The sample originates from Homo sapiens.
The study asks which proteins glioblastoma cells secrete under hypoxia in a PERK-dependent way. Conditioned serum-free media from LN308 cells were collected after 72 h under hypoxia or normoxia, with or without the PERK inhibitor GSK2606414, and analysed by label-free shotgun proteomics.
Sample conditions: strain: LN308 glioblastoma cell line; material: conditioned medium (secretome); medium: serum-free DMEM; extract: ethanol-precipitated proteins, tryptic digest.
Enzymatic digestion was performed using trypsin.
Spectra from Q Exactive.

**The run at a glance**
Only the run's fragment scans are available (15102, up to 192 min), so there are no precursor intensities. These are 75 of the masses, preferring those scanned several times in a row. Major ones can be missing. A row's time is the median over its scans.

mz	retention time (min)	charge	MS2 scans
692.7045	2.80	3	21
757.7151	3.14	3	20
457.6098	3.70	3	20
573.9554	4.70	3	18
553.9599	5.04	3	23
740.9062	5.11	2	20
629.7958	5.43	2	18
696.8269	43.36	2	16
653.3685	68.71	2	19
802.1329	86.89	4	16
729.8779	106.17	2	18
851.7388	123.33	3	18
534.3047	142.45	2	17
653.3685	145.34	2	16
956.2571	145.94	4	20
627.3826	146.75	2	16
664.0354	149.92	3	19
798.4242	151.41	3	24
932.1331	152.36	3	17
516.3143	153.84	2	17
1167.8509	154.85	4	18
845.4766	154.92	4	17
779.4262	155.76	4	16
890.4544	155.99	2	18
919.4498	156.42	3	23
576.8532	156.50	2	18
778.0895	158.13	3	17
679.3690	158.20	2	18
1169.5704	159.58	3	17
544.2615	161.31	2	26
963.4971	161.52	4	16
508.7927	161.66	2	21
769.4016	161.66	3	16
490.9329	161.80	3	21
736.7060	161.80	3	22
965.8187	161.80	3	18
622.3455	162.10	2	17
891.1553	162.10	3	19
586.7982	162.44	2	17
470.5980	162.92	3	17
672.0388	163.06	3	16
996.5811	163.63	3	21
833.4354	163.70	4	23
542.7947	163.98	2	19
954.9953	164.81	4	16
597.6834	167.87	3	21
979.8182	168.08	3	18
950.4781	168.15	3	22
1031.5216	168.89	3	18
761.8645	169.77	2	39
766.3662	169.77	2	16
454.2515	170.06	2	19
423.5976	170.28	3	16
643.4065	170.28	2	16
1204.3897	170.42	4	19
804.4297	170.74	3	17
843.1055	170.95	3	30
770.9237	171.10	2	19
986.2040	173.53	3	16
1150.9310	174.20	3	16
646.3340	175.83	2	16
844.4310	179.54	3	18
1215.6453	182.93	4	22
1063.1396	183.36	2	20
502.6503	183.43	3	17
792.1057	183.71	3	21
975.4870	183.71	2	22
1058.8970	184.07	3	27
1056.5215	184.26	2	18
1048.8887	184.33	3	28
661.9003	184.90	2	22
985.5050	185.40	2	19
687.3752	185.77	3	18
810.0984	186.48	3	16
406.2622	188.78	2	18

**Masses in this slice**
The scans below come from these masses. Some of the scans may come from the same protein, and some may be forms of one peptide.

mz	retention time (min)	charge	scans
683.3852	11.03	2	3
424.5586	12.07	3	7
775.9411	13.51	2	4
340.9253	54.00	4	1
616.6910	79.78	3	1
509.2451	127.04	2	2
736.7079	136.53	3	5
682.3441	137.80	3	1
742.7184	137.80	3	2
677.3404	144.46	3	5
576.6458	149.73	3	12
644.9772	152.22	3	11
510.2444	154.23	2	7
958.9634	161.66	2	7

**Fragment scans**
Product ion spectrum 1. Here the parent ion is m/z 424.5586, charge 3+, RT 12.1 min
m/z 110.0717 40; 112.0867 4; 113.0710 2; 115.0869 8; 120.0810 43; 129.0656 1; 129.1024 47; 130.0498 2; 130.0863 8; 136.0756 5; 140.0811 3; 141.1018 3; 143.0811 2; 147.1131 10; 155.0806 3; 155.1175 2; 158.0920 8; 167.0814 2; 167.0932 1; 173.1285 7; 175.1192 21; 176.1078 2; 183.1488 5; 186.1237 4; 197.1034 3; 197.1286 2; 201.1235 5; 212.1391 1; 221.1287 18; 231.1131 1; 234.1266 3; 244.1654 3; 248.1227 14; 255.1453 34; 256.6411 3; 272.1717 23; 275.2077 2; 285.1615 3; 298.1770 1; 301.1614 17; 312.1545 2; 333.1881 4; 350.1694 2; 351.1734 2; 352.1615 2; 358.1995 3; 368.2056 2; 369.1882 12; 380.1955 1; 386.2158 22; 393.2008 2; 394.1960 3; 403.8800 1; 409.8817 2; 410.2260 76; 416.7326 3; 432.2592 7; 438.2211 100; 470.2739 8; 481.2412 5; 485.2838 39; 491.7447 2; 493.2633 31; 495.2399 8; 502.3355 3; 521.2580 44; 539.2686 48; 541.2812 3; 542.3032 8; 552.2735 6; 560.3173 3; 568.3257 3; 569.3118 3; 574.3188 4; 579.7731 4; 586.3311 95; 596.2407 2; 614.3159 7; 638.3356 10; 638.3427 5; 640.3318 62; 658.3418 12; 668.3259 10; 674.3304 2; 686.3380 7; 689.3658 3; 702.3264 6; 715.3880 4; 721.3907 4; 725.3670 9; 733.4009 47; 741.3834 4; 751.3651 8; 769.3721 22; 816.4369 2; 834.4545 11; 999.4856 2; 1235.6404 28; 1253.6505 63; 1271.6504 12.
Annotated peaks: 175.12 = y1 +R, 272.17 = y2 +P, 386.22 = y3 +N, 485.28 = y4 +V, 586.33 = y5 +T, 733.40 = y6 +F, 834.45 = y7 +T, 301.16 = b3 +RSG, 438.22 = b4 +H, 539.27 = b5 +T, 686.34 = b6 +F, 394.20 = b7 2+ +T, 158.09 = y1-NH3, 255.15 = y2-NH3, 368.21 = y3-H2O, 369.19 = y3-NH3, 568.33 = y5-H2O, 715.39 = y6-H2O, 358.20 = y6-H2O 2+, 816.44 = y7-H2O, 521.26 = b5-H2O, 668.33 = b6-H2O, 769.37 = b7-H2O, 491.74 = b9-H2O 2+, 410.23 = a4, 658.34 = a6, 173.13 = TV-CO internal, 201.12 = TV internal, 350.17 = TFT internal, 110.07 = imm. H, 112.09 = imm. R-NH3, 120.08 = imm. F
Top hit: RSGHTFTVNPR, very high
Source protein: Phostensin (PPP1R18, Q6NYC8)

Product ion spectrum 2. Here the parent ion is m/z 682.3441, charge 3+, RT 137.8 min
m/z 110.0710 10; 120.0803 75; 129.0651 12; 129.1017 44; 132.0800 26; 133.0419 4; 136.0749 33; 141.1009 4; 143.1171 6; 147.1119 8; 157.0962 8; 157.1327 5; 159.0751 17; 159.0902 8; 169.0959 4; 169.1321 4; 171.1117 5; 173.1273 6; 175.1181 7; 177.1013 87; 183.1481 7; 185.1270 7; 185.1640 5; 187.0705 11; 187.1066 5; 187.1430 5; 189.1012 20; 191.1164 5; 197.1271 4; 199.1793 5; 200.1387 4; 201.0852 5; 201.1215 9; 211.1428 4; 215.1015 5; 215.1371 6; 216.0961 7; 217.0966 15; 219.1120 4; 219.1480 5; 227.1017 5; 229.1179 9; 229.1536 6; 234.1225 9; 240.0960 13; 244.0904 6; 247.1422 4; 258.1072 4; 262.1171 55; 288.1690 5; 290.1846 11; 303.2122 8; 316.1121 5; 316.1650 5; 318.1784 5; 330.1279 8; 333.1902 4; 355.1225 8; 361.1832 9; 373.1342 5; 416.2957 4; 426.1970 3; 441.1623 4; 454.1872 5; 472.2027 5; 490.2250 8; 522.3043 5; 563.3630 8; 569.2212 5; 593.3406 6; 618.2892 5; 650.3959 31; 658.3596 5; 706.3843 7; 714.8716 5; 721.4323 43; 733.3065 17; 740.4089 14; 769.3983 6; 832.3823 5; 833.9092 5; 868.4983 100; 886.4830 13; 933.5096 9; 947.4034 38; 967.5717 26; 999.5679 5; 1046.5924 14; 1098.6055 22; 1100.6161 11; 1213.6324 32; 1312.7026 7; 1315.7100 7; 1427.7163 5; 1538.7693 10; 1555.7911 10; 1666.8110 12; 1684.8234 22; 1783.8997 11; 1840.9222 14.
Annotated peaks: 147.11 = y1 +K, 303.21 = y2 +R, 416.30 = y3 +I, 563.36 = y4 +F, 650.40 = y5 +S, 721.43 = y6 +A, 868.50 = y7 +F, 967.57 = y8 +V, 1098.61 = y9 +M, 1213.63 = y10 +D, 1312.70 = y11 +V, 1427.72 = y12 +D, 1555.79 = y13 +Q, 1684.82 = y14 +E, 1783.90 = y15 +V, 1840.92 = y16 +G, 262.12 = b2 +[+57.0215]-FG, 361.18 = b3 +V, 490.23 = b4 +E, 618.29 = b5 +Q, 733.31 = b6 +D, 832.38 = b7 +V, 947.40 = b8 +D, 129.10 = y1-H2O, 200.14 = y3-NH3 2+, 1538.77 = y13-NH3, 769.40 = y13-H2O 2+, 1666.81 = y14-H2O, 833.91 = y14-H2O 2+, 177.10 = a1, 234.12 = a2, 333.19 = a3, 157.10 = GV internal, 159.08 = AS internal, 187.11 = DV-CO internal, 191.12 = FA-CO internal, 201.12 = VE-CO internal, 215.10 = DV internal, 216.10 = QD-CO internal, 219.11 = FA internal, 219.15 = VF-CO internal, 229.12 = VE internal, 240.10 = EQ-H2O internal, 244.09 = QD internal, 247.14 = VF internal, 258.11 = EQ internal, 318.18 = VFA internal, 330.13 = DVD internal, 355.12 = EQD-H2O internal, 373.13 = EQD internal, 472.20 = VEQD internal, 120.08 = imm. F
Top hit: [+57.0215]-FGVEQDVDMVFASFIRK, high
Source protein: Pyruvate kinase PKM (PKM, P14618)

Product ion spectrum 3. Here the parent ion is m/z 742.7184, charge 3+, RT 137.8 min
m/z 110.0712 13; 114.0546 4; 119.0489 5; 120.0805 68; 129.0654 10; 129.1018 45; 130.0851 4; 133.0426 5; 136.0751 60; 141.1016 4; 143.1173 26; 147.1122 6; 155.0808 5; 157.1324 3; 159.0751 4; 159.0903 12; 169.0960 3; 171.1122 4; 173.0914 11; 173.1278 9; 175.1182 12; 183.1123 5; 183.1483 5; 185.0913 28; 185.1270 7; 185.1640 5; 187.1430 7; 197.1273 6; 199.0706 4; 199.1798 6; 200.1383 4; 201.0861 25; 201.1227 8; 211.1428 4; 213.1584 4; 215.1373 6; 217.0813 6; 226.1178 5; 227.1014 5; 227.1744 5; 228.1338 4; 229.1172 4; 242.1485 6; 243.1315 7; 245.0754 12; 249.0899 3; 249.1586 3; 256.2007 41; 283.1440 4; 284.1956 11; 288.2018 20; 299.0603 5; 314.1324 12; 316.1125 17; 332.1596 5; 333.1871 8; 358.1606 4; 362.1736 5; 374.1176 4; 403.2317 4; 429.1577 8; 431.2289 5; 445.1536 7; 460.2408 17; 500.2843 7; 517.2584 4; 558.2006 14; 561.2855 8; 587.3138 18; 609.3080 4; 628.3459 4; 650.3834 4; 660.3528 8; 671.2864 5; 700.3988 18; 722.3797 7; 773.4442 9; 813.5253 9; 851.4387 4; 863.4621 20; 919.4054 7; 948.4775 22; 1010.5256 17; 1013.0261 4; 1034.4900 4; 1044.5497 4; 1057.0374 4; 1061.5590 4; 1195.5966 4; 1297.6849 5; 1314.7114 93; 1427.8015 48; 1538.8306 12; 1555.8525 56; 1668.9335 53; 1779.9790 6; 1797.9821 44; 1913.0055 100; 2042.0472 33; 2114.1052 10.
Annotated peaks: 175.12 = y1 +R, 333.19 = y3 +TG, 722.38 = y6 +LFE, 948.48 = y8 +PE, 1061.56 = y9 +L, 1314.71 = y11 +PR, 1427.80 = y12 +L, 1555.85 = y13 +Q, 1668.93 = y14 +L, 1797.98 = y15 +E, 1913.01 = y16 +D, 2042.05 = y17 +E, 1057.04 = y18 2+ +A, 114.05 = b1 +[+42.0106]-A, 185.09 = b2 +A, 314.13 = b3 +E, 429.16 = b4 +D, 558.20 = b5 +E, 671.29 = b6 +L, 1297.68 = y11-NH3, 1538.83 = y13-NH3, 1779.98 = y15-H2O, 159.08 = TG internal, 173.09 = AE-CO internal, 183.15 = LP-CO internal, 201.09 = AE internal, 211.14 = LP internal, 215.14 = EL-CO internal, 217.08 = ED-CO internal, 227.10 = PE internal, 242.15 = LQ internal, 243.13 = EL internal, 245.08 = ED internal, 316.11 = AED internal, 358.16 = DEL internal, 374.12 = EDE internal, 445.15 = AEDE internal, 120.08 = imm. F
Top hit: [+42.0106]-AAEDELQLPRLPELFETGR, very high
Source protein: Immunoglobulin-binding protein 1 (IGBP1, P78318)

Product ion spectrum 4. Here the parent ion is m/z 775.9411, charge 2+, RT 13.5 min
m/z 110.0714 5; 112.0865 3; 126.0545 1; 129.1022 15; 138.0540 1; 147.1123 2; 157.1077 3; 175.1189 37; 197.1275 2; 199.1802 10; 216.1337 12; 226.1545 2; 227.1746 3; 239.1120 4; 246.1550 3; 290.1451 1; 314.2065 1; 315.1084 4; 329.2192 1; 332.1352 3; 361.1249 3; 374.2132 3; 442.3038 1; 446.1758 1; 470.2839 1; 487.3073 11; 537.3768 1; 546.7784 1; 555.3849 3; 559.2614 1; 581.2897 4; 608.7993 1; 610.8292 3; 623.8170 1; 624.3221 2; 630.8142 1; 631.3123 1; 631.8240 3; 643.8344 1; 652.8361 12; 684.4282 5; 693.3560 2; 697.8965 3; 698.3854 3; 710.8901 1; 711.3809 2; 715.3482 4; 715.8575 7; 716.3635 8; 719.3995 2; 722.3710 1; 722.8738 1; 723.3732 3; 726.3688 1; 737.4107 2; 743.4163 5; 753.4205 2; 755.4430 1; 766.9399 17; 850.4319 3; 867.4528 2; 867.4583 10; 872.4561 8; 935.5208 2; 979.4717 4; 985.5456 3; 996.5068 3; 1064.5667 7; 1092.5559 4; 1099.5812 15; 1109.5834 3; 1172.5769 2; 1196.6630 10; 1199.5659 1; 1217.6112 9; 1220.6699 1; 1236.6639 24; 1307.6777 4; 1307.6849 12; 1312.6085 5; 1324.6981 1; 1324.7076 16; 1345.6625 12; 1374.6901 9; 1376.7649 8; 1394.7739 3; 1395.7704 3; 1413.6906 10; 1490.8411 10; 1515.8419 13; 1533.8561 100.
Annotated peaks: 175.12 = y1 +R, 487.31 = y4 +GVR, 753.42 = y6 +HE, 867.45 = y7 +N, 996.51 = y8 +E, 1109.58 = y9 +I, 1324.71 = y11 +SK, 719.40 = y12 2+ +I, 227.17 = b2 +II, 314.21 = b3 +S, 442.30 = b4 +K, 555.38 = b5 +I, 684.43 = b6 +E, 935.52 = b8 +NH, 1064.57 = b9 +E, 1220.67 = b11 +GV, 610.83 = b11 2+, 1376.76 = b12 +R, 157.11 = y1-H2O, 470.28 = y4-NH3, 850.43 = y7-NH3, 979.47 = y8-NH3, 1092.56 = y9-NH3, 546.78 = y9-NH3 2+, 1307.68 = y11-NH3, 710.89 = y12-NH3 2+, 537.38 = b5-H2O, 199.18 = a2, 766.94 = precursor-H2O 2+, 329.22 = ISK internal, 110.07 = imm. H, 112.09 = imm. R-NH3
Top hit: IISKIENHEGVRR, very high
Source protein: Pyruvate kinase PKM (PKM, P14618)

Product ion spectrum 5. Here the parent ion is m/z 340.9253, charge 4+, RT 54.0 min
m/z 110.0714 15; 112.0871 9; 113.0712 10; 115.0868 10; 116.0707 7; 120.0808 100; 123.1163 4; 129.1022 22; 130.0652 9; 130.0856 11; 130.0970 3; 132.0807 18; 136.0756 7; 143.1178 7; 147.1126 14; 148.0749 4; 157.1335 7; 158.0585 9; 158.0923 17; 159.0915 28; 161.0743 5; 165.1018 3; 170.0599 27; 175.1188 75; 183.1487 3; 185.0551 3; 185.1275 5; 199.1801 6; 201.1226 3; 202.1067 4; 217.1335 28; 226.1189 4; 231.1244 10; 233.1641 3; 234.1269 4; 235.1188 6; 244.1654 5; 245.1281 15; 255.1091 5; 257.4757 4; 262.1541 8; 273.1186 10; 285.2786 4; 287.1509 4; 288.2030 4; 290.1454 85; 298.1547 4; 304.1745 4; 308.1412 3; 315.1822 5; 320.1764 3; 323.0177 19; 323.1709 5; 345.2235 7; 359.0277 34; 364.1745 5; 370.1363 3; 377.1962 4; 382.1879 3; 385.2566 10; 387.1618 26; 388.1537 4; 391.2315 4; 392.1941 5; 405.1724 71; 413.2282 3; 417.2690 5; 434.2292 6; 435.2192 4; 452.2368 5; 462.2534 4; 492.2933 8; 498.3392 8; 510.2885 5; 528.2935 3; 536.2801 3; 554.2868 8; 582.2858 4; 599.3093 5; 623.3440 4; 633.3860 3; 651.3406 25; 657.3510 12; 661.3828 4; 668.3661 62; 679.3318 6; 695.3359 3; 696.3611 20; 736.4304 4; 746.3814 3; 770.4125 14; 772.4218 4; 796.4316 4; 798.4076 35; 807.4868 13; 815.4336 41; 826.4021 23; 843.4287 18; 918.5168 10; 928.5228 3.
Annotated peaks: 175.12 = y1 +R, 290.15 = y2 +D, 405.17 = y3 +D, 315.18 = b2 +WK, 158.09 = b2 2+, 452.24 = b3 +H, 696.36 = b5 +PF, 843.43 = b6 +F, 273.12 = y2-NH3, 387.16 = y3-H2O, 298.15 = b2-NH3, 434.23 = b3-H2O, 679.33 = b5-NH3, 826.40 = b6-NH3, 668.37 = a5, 815.43 = a6, 217.13 = PF-CO internal, 235.12 = HP internal, 245.13 = PF internal, 382.19 = HPF internal, 392.19 = PFF internal, 110.07 = imm. H, 112.09 = imm. R-NH3, 120.08 = imm. F, 159.09 = imm. W
Top hit: WKHPFFLDDR, very high
Source protein: Acid ceramidase (ASAH1, Q13510)

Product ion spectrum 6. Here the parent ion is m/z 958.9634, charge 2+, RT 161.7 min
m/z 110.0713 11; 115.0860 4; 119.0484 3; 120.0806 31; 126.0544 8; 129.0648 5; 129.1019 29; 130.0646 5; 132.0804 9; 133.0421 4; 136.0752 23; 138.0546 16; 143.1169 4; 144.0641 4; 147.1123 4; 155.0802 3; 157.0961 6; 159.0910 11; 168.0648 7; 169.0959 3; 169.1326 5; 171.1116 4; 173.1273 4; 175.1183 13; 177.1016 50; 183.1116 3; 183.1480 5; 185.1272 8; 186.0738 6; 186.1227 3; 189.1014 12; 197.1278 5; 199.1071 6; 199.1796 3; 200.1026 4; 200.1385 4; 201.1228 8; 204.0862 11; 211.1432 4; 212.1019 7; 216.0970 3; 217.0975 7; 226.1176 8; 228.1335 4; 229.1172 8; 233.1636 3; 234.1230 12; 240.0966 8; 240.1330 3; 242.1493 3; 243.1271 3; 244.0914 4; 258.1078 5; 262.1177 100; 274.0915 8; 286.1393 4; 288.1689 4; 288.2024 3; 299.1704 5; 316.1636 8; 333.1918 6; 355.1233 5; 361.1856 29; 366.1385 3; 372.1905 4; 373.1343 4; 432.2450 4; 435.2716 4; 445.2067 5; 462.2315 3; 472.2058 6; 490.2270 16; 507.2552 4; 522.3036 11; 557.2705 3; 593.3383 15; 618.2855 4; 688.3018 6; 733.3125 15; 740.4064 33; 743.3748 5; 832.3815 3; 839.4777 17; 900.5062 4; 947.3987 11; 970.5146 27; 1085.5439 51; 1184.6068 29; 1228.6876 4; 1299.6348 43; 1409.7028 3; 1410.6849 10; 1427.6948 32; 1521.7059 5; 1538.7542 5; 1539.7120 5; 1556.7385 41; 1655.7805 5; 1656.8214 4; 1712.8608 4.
Compared with scan 2, this peptide measures about 128.10 Da lighter. Recurring here: scan 2's b2, b3, b4, b5, b6, b7 and b8. Shifted by that mass: that scan's y2 to 175.12 (y1 here), y3 to 288.20 (y2 here), y4 to 435.27 (y3 here), y5 to 522.30 (y4 here), y6 to 593.34 (y5 here).
Annotated peaks: 175.12 = y1 +R, 288.20 = y2 +I, 435.27 = y3 +F, 522.30 = y4 +S, 593.34 = y5 +A, 740.41 = y6 +F, 839.48 = y7 +V, 970.51 = y8 +M, 1085.54 = y9 +D, 1184.61 = y10 +V, 1299.63 = y11 +D, 1427.69 = y12 +Q, 1556.74 = y13 +E, 262.12 = b2 +[+57.0215]-FG, 361.19 = b3 +V, 490.23 = b4 +E, 618.29 = b5 +Q, 733.31 = b6 +D, 832.38 = b7 +V, 947.40 = b8 +D, 1539.71 = y13-NH3, 177.10 = a1, 234.12 = a2, 333.19 = a3, 462.23 = a4, 129.10 = GV-CO internal, 157.10 = GV internal, 201.12 = VE-CO internal, 216.10 = QD-CO internal, 229.12 = VE internal, 240.10 = EQ-H2O internal, 244.09 = QD internal, 258.11 = EQ internal, 286.14 = GVE internal, 355.12 = EQD-H2O internal, 373.13 = EQD internal, 445.21 = VDMV internal, 472.21 = VEQD internal, 120.08 = imm. F
Top hit: [+57.0215]-FGVEQDVDMVFASFIR, moderate
Source protein: Pyruvate kinase PKM (PKM, P14618), if the peptide is right

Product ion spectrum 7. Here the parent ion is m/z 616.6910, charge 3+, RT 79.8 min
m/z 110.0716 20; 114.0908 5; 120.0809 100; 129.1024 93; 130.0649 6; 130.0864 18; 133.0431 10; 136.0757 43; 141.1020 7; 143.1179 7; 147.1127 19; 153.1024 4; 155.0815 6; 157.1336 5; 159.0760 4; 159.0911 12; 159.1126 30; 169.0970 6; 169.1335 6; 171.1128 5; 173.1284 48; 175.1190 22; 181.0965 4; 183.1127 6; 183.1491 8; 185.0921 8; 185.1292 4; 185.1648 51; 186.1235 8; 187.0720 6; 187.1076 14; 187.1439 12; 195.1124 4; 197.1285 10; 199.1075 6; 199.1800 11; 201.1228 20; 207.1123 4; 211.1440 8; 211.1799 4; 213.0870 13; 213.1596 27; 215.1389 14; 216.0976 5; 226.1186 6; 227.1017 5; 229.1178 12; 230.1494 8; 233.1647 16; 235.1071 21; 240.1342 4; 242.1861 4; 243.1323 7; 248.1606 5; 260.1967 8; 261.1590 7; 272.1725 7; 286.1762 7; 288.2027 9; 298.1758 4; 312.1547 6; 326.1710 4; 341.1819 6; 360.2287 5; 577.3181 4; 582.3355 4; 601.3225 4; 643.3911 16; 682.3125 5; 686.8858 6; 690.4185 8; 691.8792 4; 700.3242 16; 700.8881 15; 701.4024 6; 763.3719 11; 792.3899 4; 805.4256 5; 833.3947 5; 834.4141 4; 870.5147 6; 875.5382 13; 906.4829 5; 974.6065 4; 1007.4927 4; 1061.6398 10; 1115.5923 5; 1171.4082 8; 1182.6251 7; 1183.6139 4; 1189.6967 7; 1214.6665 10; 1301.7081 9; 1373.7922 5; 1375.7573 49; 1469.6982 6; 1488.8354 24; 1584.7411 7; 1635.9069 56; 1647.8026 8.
Annotated peaks: 175.12 = y1 +R, 690.42 = y6, 875.54 = y8 +GK, 974.61 = y9 +V, 1061.64 = y10 +S, 1189.70 = y11 +Q, 1375.76 = y13 +GE, 1488.84 = y14 +L, 1635.91 = y15 +F, 213.16 = b2 +LV, 360.23 = b3 +F, 186.12 = y3-H2O 2+, 286.18 = y5-H2O 2+, 1301.71 = y12-NH3, 185.16 = a2, 120.08 = imm. F
Top hit: LVFLGEQSVGKTSLITR, very high
Source protein: Ras-related protein Rab-6A (RAB6A, P20340) (or a close relative)

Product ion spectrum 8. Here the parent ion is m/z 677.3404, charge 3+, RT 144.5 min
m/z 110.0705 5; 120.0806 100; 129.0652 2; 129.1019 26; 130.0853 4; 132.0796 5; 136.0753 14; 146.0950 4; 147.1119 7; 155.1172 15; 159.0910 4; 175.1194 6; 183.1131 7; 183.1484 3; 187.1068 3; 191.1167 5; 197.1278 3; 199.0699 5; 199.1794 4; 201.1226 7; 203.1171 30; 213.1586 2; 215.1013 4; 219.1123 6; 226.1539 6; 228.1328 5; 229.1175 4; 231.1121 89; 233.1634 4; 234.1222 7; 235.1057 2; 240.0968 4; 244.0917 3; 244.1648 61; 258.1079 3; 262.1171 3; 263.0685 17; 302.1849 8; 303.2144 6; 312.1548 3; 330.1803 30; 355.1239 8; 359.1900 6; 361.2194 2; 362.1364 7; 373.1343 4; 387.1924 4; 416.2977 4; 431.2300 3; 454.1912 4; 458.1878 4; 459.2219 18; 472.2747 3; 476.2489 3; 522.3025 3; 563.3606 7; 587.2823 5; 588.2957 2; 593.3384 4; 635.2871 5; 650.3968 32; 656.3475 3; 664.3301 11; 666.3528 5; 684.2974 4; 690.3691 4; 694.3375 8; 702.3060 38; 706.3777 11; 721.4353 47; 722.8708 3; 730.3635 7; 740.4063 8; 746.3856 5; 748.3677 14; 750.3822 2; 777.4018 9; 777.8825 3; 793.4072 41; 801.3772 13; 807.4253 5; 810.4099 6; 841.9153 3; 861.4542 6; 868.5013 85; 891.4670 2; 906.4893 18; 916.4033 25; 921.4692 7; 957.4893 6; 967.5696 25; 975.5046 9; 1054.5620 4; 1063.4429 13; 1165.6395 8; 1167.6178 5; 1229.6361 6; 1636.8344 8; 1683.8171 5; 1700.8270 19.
Compared with scan 2, the neutral mass is about 15.01 Da lighter. Recurring here: that scan's y1, y2, y3, y4, y5, y6, y7 and y8.
Annotated peaks: 147.11 = y1 +K, 303.21 = y2 +R, 416.30 = y3 +I, 563.36 = y4 +F, 650.40 = y5 +S, 721.44 = y6 +A, 361.22 = y6 2+, 868.50 = y7 +F, 967.57 = y8 +V, 1229.64 = y10 +DM[+15.9949], 1700.83 = y14, 231.11 = b2 +[+26.0157]-FG, 330.18 = b3 +V, 459.22 = b4 +E, 587.28 = b5 +Q, 702.31 = b6 +D, 801.38 = b7 +V, 916.40 = b8 +D, 1063.44 = b9 +M[+15.9949], 129.10 = y1-H2O, 130.09 = y1-NH3, 1165.64 = y10-CH4SO, 656.35 = y11-NH3 2+, 777.88 = y13-NH3 2+, 1636.83 = y14-CH4SO, 1683.82 = y14-NH3, 841.92 = y14-H2O 2+, 684.30 = b6-H2O, 146.10 = a1, 203.12 = a2, 302.18 = a3, 431.23 = a4, 187.11 = DV-CO internal, 191.12 = FA-CO internal, 201.12 = VE-CO internal, 215.10 = DV internal, 219.11 = FA internal, 229.12 = VE internal, 235.11 = SF internal, 240.10 = EQ-H2O internal, 244.09 = QD internal, 258.11 = EQ internal, 263.07 = DM[+15.9949] internal, 355.12 = EQD-H2O internal, 362.14 = VDM[+15.9949] internal, 373.13 = EQD internal, 458.19 = QDVD internal, 120.08 = imm. F
Top hit: [+26.0157]-FGVEQDVDM[+15.9949]VFASFIRK, high
Source protein: Pyruvate kinase PKM (PKM, P14618)

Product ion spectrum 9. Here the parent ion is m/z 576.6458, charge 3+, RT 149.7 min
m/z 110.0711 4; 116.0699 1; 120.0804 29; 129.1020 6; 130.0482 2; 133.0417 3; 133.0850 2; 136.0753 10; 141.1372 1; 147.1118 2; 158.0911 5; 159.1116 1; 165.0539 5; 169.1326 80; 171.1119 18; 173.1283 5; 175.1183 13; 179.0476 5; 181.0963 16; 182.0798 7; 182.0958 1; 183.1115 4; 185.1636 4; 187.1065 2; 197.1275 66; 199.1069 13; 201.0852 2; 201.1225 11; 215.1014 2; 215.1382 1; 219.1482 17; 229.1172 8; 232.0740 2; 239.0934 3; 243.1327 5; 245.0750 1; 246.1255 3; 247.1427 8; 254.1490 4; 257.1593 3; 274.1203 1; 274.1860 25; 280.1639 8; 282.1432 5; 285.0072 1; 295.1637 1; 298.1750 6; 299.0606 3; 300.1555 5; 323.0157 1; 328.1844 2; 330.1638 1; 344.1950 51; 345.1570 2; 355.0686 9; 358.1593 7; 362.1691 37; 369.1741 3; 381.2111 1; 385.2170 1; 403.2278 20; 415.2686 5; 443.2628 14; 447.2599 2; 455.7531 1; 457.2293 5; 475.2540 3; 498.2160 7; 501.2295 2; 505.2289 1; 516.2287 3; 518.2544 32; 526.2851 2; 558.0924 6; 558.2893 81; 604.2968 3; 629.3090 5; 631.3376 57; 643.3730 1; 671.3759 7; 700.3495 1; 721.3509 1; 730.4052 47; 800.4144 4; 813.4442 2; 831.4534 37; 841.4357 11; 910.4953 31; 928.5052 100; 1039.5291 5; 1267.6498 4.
Annotated peaks: 175.12 = y1 +R, 274.19 = y2 +V, 403.23 = y3 +E, 518.25 = y4 +D, 631.34 = y5 +I, 730.41 = y6 +V, 831.45 = y7 +T, 928.51 = y8 +P, 197.13 = b2 +[+26.0157]-AV, 344.20 = b3 +F, 443.26 = b4 +V, 558.29 = b5 +D, 671.38 = b6 +L, 800.41 = b7 +E, 158.09 = y1-NH3, 257.16 = y2-NH3, 385.22 = y3-H2O, 501.23 = y4-NH3, 813.44 = y7-H2O, 910.50 = y8-H2O, 455.75 = y8-H2O 2+, 1039.53 = y9-H2O, 1267.65 = y11-H2O, 169.13 = a2, 415.27 = a4, 171.11 = PT-CO internal, 173.13 = TV-CO internal, 181.10 = PT-H2O internal, 183.11 = TV-H2O internal, 187.11 = VD-CO internal, 199.11 = PT internal, 201.12 = TV internal, 215.10 = VD internal, 215.14 = LE-CO internal, 219.15 = VF-CO internal, 229.12 = DL internal, 243.13 = LE internal, 245.08 = DE internal, 247.14 = VF internal, 280.16 = PTV-H2O internal, 298.18 = PTV internal, 328.18 = VDL internal, 358.16 = DLE internal, 362.17 = FVD internal, 457.23 = VDLE internal, 475.25 = FVDL internal, 526.29 = PTVID internal, 120.08 = imm. F
Top hit: [+26.0157]-AVFVDLEPTVIDEVR, high
Source protein: Tubulin alpha-1A chain (TUBA1A, Q71U36) (or a close relative)

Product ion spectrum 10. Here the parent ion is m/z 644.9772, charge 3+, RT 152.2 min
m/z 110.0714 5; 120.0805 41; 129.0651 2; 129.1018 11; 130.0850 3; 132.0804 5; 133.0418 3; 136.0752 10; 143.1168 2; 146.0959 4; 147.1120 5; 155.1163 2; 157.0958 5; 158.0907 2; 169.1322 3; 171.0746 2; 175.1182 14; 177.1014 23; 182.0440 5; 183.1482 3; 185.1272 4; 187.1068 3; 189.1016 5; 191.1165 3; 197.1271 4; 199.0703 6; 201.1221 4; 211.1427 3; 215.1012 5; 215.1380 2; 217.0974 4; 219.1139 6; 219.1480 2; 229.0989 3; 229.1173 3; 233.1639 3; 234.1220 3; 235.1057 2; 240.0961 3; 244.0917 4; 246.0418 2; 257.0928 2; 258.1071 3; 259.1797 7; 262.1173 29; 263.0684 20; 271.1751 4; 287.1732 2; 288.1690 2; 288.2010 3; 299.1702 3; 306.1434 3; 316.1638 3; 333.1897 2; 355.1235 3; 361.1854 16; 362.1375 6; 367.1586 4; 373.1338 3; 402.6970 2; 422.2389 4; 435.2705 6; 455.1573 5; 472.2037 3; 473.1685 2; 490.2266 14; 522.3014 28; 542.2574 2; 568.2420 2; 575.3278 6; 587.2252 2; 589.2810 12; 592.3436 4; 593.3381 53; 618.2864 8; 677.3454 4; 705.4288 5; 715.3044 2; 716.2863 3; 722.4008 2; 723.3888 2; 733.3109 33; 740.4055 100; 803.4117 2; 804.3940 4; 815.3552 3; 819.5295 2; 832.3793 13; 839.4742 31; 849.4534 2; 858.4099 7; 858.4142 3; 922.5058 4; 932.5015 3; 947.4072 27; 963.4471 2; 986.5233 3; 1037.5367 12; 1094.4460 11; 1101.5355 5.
Relative to scan 2, the neutral mass is about 112.10 Da lighter. Shared peaks include that scan's b2, b3, b4, b5, b6, b7 and b8. Moved by the same mass: that scan's y10 to 1101.54 (y9 here).
Annotated peaks: 175.12 = y1 +R, 288.20 = y2 +I, 435.27 = y3 +F, 522.30 = y4 +S, 593.34 = y5 +A, 740.41 = y6 +F, 839.47 = y7 +V, 1101.54 = y9 +DM[+15.9949], 262.12 = b2 +[+57.0215]-FG, 361.19 = b3 +V, 490.23 = b4 +E, 618.29 = b5 +Q, 733.31 = b6 +D, 832.38 = b7 +V, 947.41 = b8 +D, 1094.45 = b9 +M[+15.9949], 158.09 = y1-NH3, 271.18 = y2-NH3, 575.33 = y5-H2O, 288.17 = y5-H2O 2+, 722.40 = y6-H2O, 922.51 = y8-CH4SO, 1037.54 = y9-CH4SO, 715.30 = b6-H2O, 716.29 = b6-NH3, 815.36 = b7-NH3, 177.10 = a1, 234.12 = a2, 333.19 = a3, 129.10 = GV-CO internal, 157.10 = GV internal, 187.11 = DV-CO internal, 191.12 = FA-CO internal, 201.12 = VE-CO internal, 215.10 = DV internal, 217.10 = SF-H2O internal, 219.11 = FA internal, 229.12 = VE internal, 235.11 = SF internal, 240.10 = EQ-H2O internal, 244.09 = QD internal, 258.11 = EQ internal, 263.07 = DM[+15.9949] internal, 306.14 = FAS internal, 355.12 = EQD-H2O internal, 362.14 = VDM[+15.9949] internal, 373.13 = EQD internal, 472.20 = VEQD internal, 120.08 = imm. F
Top hit: [+57.0215]-FGVEQDVDM[+15.9949]VFASFIR, moderate
Source protein: Pyruvate kinase PKM (PKM, P14618), if the peptide is right

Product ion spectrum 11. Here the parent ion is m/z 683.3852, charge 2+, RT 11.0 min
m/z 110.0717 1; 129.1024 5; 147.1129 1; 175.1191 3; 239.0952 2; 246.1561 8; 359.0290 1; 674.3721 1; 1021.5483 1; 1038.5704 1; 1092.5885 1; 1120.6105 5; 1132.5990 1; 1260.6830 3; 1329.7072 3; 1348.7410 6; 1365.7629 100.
Annotated peaks: 175.12 = y1 +R, 246.16 = y2 +A, 1038.57 = y9, 1120.61 = b10, 1021.55 = y9-NH3, 1092.59 = y10-NH3, 674.37 = precursor-H2O 2+, 1365.76 = precursor
Top hit: KQAPEPLRAEAR, high
Source protein: Nestin (NES, P48681)

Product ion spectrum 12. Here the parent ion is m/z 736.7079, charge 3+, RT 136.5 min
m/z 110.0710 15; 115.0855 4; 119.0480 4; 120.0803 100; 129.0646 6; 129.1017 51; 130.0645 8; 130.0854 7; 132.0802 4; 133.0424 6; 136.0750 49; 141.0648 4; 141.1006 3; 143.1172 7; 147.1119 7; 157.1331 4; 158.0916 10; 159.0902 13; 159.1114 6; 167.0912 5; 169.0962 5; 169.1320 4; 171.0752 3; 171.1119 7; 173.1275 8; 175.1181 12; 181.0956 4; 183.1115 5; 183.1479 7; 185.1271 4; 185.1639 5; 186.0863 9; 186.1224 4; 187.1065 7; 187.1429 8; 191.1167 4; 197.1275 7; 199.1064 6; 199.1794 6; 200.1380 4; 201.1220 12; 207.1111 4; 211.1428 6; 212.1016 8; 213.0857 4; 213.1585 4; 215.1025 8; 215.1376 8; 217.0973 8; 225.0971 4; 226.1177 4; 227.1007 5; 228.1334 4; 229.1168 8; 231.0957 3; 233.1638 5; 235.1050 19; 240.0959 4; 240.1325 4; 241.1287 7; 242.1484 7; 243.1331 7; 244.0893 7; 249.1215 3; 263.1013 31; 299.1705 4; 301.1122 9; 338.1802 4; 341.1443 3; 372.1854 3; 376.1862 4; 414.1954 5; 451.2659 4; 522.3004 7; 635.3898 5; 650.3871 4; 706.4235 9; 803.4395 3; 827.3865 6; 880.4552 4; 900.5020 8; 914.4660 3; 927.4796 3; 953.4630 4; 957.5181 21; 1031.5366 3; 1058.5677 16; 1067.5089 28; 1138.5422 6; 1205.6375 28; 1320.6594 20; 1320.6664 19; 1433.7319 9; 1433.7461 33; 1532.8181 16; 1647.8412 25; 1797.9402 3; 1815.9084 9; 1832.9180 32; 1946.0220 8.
Annotated peaks: 175.12 = y1 +R, 338.18 = y2 +Y, 451.27 = y3 +L, 522.30 = y4 +A, 635.39 = y5 +L, 706.42 = y6 +A, 900.50 = y7 +H[+57.0215], 957.52 = y8 +G, 1058.57 = y9 +T, 1205.64 = y10 +F, 1320.67 = y11 +D, 1433.75 = y12 +I, 1532.82 = y13 +V, 1647.84 = y14 +D, 1832.92 = y16 +GQ, 1946.02 = y17 +L, 263.10 = b2 +FD, 376.19 = b3 +L, 158.09 = y1-NH3, 1815.91 = y16-NH3, 235.11 = a2, 143.12 = LG-CO internal, 157.13 = AL-CO internal, 171.11 = LG internal, 185.13 = AL internal, 185.16 = VI-CO internal, 186.09 = GQ internal, 187.11 = DV-CO internal, 201.12 = DL-CO internal, 213.16 = VI internal, 215.10 = DV internal, 229.12 = DL internal, 244.09 = QD internal, 249.12 = FT internal, 299.17 = LGQ internal, 301.11 = GQD internal, 414.20 = DLGQ internal, 110.07 = imm. H, 120.08 = imm. F, 136.08 = imm. Y
Top hit: FDLGQDVIDFTGH[+57.0215]ALALYR, high
Source protein: Rab GDP dissociation inhibitor beta (GDI2, P50395) (or a close relative)

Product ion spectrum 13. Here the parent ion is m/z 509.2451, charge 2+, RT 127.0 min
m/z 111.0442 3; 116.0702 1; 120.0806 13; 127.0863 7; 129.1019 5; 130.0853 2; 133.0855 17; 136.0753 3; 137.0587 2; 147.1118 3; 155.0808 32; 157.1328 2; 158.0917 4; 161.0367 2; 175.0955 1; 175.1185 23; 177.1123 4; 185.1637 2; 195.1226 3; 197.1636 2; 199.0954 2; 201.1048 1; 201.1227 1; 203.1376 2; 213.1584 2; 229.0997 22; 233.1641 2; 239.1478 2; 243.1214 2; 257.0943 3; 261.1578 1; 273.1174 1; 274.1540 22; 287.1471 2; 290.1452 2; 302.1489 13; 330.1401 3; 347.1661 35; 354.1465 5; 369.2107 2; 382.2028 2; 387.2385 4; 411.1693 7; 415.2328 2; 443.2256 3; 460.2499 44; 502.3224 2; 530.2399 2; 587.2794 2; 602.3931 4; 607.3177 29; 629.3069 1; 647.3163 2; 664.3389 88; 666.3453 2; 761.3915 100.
Annotated peaks: 175.12 = y1 +R, 290.15 = y2 +D, 347.17 = y3 +G, 460.25 = y4 +L, 607.32 = y5 +F, 664.34 = y6 +G, 761.39 = y7 +P, 257.09 = b2 +C[+39.9949]L, 354.15 = b3 +P, 411.17 = b4 +G, 158.09 = y1-NH3, 273.12 = y2-NH3, 330.14 = y3-NH3, 443.23 = y4-NH3, 647.32 = y6-NH3, 229.10 = a2, 127.09 = PG-CO internal, 155.08 = PG internal, 233.16 = FL-CO internal, 261.16 = FL internal, 302.15 = PGF internal, 415.23 = LPGF internal, 587.28 = PGFLGD internal, 120.08 = imm. F
Top hit: C[+39.9949]LPGFLGDR, moderate
Source protein: Prolow-density lipoprotein receptor-related protein 1 (LRP1, Q07954), if the peptide is right

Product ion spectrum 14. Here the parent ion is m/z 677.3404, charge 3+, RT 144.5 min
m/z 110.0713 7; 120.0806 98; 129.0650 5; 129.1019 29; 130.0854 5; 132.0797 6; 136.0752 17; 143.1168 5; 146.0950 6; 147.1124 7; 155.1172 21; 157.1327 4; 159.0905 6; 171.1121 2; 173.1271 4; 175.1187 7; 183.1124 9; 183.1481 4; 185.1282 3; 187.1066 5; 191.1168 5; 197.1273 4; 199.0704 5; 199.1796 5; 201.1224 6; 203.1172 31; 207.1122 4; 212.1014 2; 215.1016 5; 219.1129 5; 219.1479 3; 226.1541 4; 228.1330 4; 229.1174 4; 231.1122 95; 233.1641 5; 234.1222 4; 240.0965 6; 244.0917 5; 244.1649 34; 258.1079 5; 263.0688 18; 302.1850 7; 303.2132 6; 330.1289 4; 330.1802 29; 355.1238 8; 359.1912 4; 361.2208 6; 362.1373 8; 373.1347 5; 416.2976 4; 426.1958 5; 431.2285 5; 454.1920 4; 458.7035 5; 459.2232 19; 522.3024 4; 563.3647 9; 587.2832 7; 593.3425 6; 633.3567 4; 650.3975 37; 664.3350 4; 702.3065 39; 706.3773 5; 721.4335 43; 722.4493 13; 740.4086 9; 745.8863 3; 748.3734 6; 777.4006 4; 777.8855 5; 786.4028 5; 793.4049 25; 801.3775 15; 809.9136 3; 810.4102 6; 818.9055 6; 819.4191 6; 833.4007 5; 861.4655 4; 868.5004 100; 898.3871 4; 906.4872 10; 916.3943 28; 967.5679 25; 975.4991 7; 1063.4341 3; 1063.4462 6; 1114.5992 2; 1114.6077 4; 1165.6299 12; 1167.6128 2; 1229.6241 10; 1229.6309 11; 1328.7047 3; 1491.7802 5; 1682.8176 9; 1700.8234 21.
Same precursor as scan 8 and at about the same time. The peaks in common include that scan's y4, y5, y6, y6 2+, y7, y8, y10 and y14.
Annotated peaks: 147.11 = y1 +K, 303.21 = y2 +R, 416.30 = y3 +I, 563.36 = y4 +F, 650.40 = y5 +S, 721.43 = y6 +A, 361.22 = y6 2+, 868.50 = y7 +F, 967.57 = y8 +V, 1114.61 = y9 +M[+15.9949], 1229.63 = y10 +D, 1328.70 = y11 +V, 786.40 = y13 2+ +QD, 1700.82 = y14 +E, 231.11 = b2 +[+26.0157]-FG, 330.18 = b3 +V, 459.22 = b4 +E, 587.28 = b5 +Q, 702.31 = b6 +D, 801.38 = b7 +V, 916.39 = b8 +D, 1063.43 = b9 +M[+15.9949], 129.10 = y1-H2O, 130.09 = y1-NH3, 1165.63 = y10-CH4SO, 777.89 = y13-NH3 2+, 1682.82 = y14-H2O, 898.39 = b8-H2O, 146.10 = a1, 203.12 = a2, 302.19 = a3, 431.23 = a4, 187.11 = DV-CO internal, 191.12 = FA-CO internal, 201.12 = VE-CO internal, 215.10 = DV internal, 219.11 = FA internal, 229.12 = VE internal, 240.10 = EQ-H2O internal, 244.09 = QD internal, 258.11 = EQ internal, 263.07 = DM[+15.9949] internal, 330.13 = DVD internal, 355.12 = EQD-H2O internal, 362.14 = VDM[+15.9949] internal, 373.13 = EQD internal, 120.08 = imm. F
Top hit: [+26.0157]-FGVEQDVDM[+15.9949]VFASFIRK, high
Source protein: Pyruvate kinase PKM (PKM, P14618)

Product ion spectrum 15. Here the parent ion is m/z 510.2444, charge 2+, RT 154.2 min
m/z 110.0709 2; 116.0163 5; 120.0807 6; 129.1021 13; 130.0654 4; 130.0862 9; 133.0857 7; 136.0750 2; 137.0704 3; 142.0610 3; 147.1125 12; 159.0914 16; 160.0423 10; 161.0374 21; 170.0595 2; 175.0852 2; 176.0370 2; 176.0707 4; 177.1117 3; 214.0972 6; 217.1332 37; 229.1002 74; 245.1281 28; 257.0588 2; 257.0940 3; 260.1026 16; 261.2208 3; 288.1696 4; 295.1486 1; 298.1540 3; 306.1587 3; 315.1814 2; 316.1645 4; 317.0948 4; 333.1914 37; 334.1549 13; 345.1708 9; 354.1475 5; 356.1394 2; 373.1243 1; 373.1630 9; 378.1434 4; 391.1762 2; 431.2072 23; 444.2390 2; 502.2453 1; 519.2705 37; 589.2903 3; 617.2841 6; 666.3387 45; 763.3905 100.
Annotated peaks: 147.11 = y1 +K, 333.19 = y2 +W, 519.27 = y3 +W, 666.34 = y4 +F, 763.39 = y5 +P, 257.09 = b2 +C[+39.9949]I, 354.15 = b3 +P, 129.10 = y1-H2O, 130.09 = y1-NH3, 315.18 = y2-H2O, 316.16 = y2-NH3, 502.25 = y3-NH3, 116.02 = a1, 229.10 = a2, 217.13 = PF-CO internal, 245.13 = PF internal, 306.16 = FW-CO internal, 334.15 = FW internal, 345.17 = WW-CO internal, 373.16 = WW internal, 431.21 = PFW internal, 617.28 = PFWW internal, 120.08 = imm. F, 159.09 = imm. W
Top hit: C[+39.9949]IPFWWK, moderate
Source protein: Prolow-density lipoprotein receptor-related protein 1 (LRP1, Q07954) (or a close relative), if the peptide is right

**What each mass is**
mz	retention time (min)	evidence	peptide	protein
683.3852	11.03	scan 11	KQAPEPLRAEAR	NES
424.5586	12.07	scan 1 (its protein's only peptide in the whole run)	RSGHTFTVNPR	PPP1R18 (rests on one peptide)
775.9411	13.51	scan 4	IISKIENHEGVRR	PKM
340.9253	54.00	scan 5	WKHPFFLDDR	ASAH1
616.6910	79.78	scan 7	LVFLGEQSVGKTSLITR	RAB6A (or a close relative)
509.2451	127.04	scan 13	C[+39.9949]LPGFLGDR (uncertain)	LRP1, if the peptide is right
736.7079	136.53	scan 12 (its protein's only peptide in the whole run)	FDLGQDVIDFTGH[+57.0215]ALALYR	GDI2 (or a close relative) (rests on one peptide)
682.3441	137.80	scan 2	[+57.0215]-FGVEQDVDMVFASFIRK	PKM
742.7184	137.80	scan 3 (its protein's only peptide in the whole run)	[+42.0106]-AAEDELQLPRLPELFETGR	IGBP1 (rests on one peptide)
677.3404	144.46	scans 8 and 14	[+26.0157]-FGVEQDVDM[+15.9949]VFASFIRK	PKM
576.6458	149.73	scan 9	[+26.0157]-AVFVDLEPTVIDEVR	TUBA1A (or a close relative)
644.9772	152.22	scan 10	[+57.0215]-FGVEQDVDM[+15.9949]VFASFIR (uncertain)	PKM, if the peptide is right
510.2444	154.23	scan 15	C[+39.9949]IPFWWK (uncertain)	LRP1 (or a close relative), if the peptide is right
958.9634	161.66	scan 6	[+57.0215]-FGVEQDVDMVFASFIR (uncertain)	PKM, if the peptide is right

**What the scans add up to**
- Scans 2, 4, 8 and 14: 2 peptides of Pyruvate kinase PKM (PKM, P14618). These scans cover residues 231-247 and 267-279 of its 531 residues. Scans 6 and 10 may belong here too.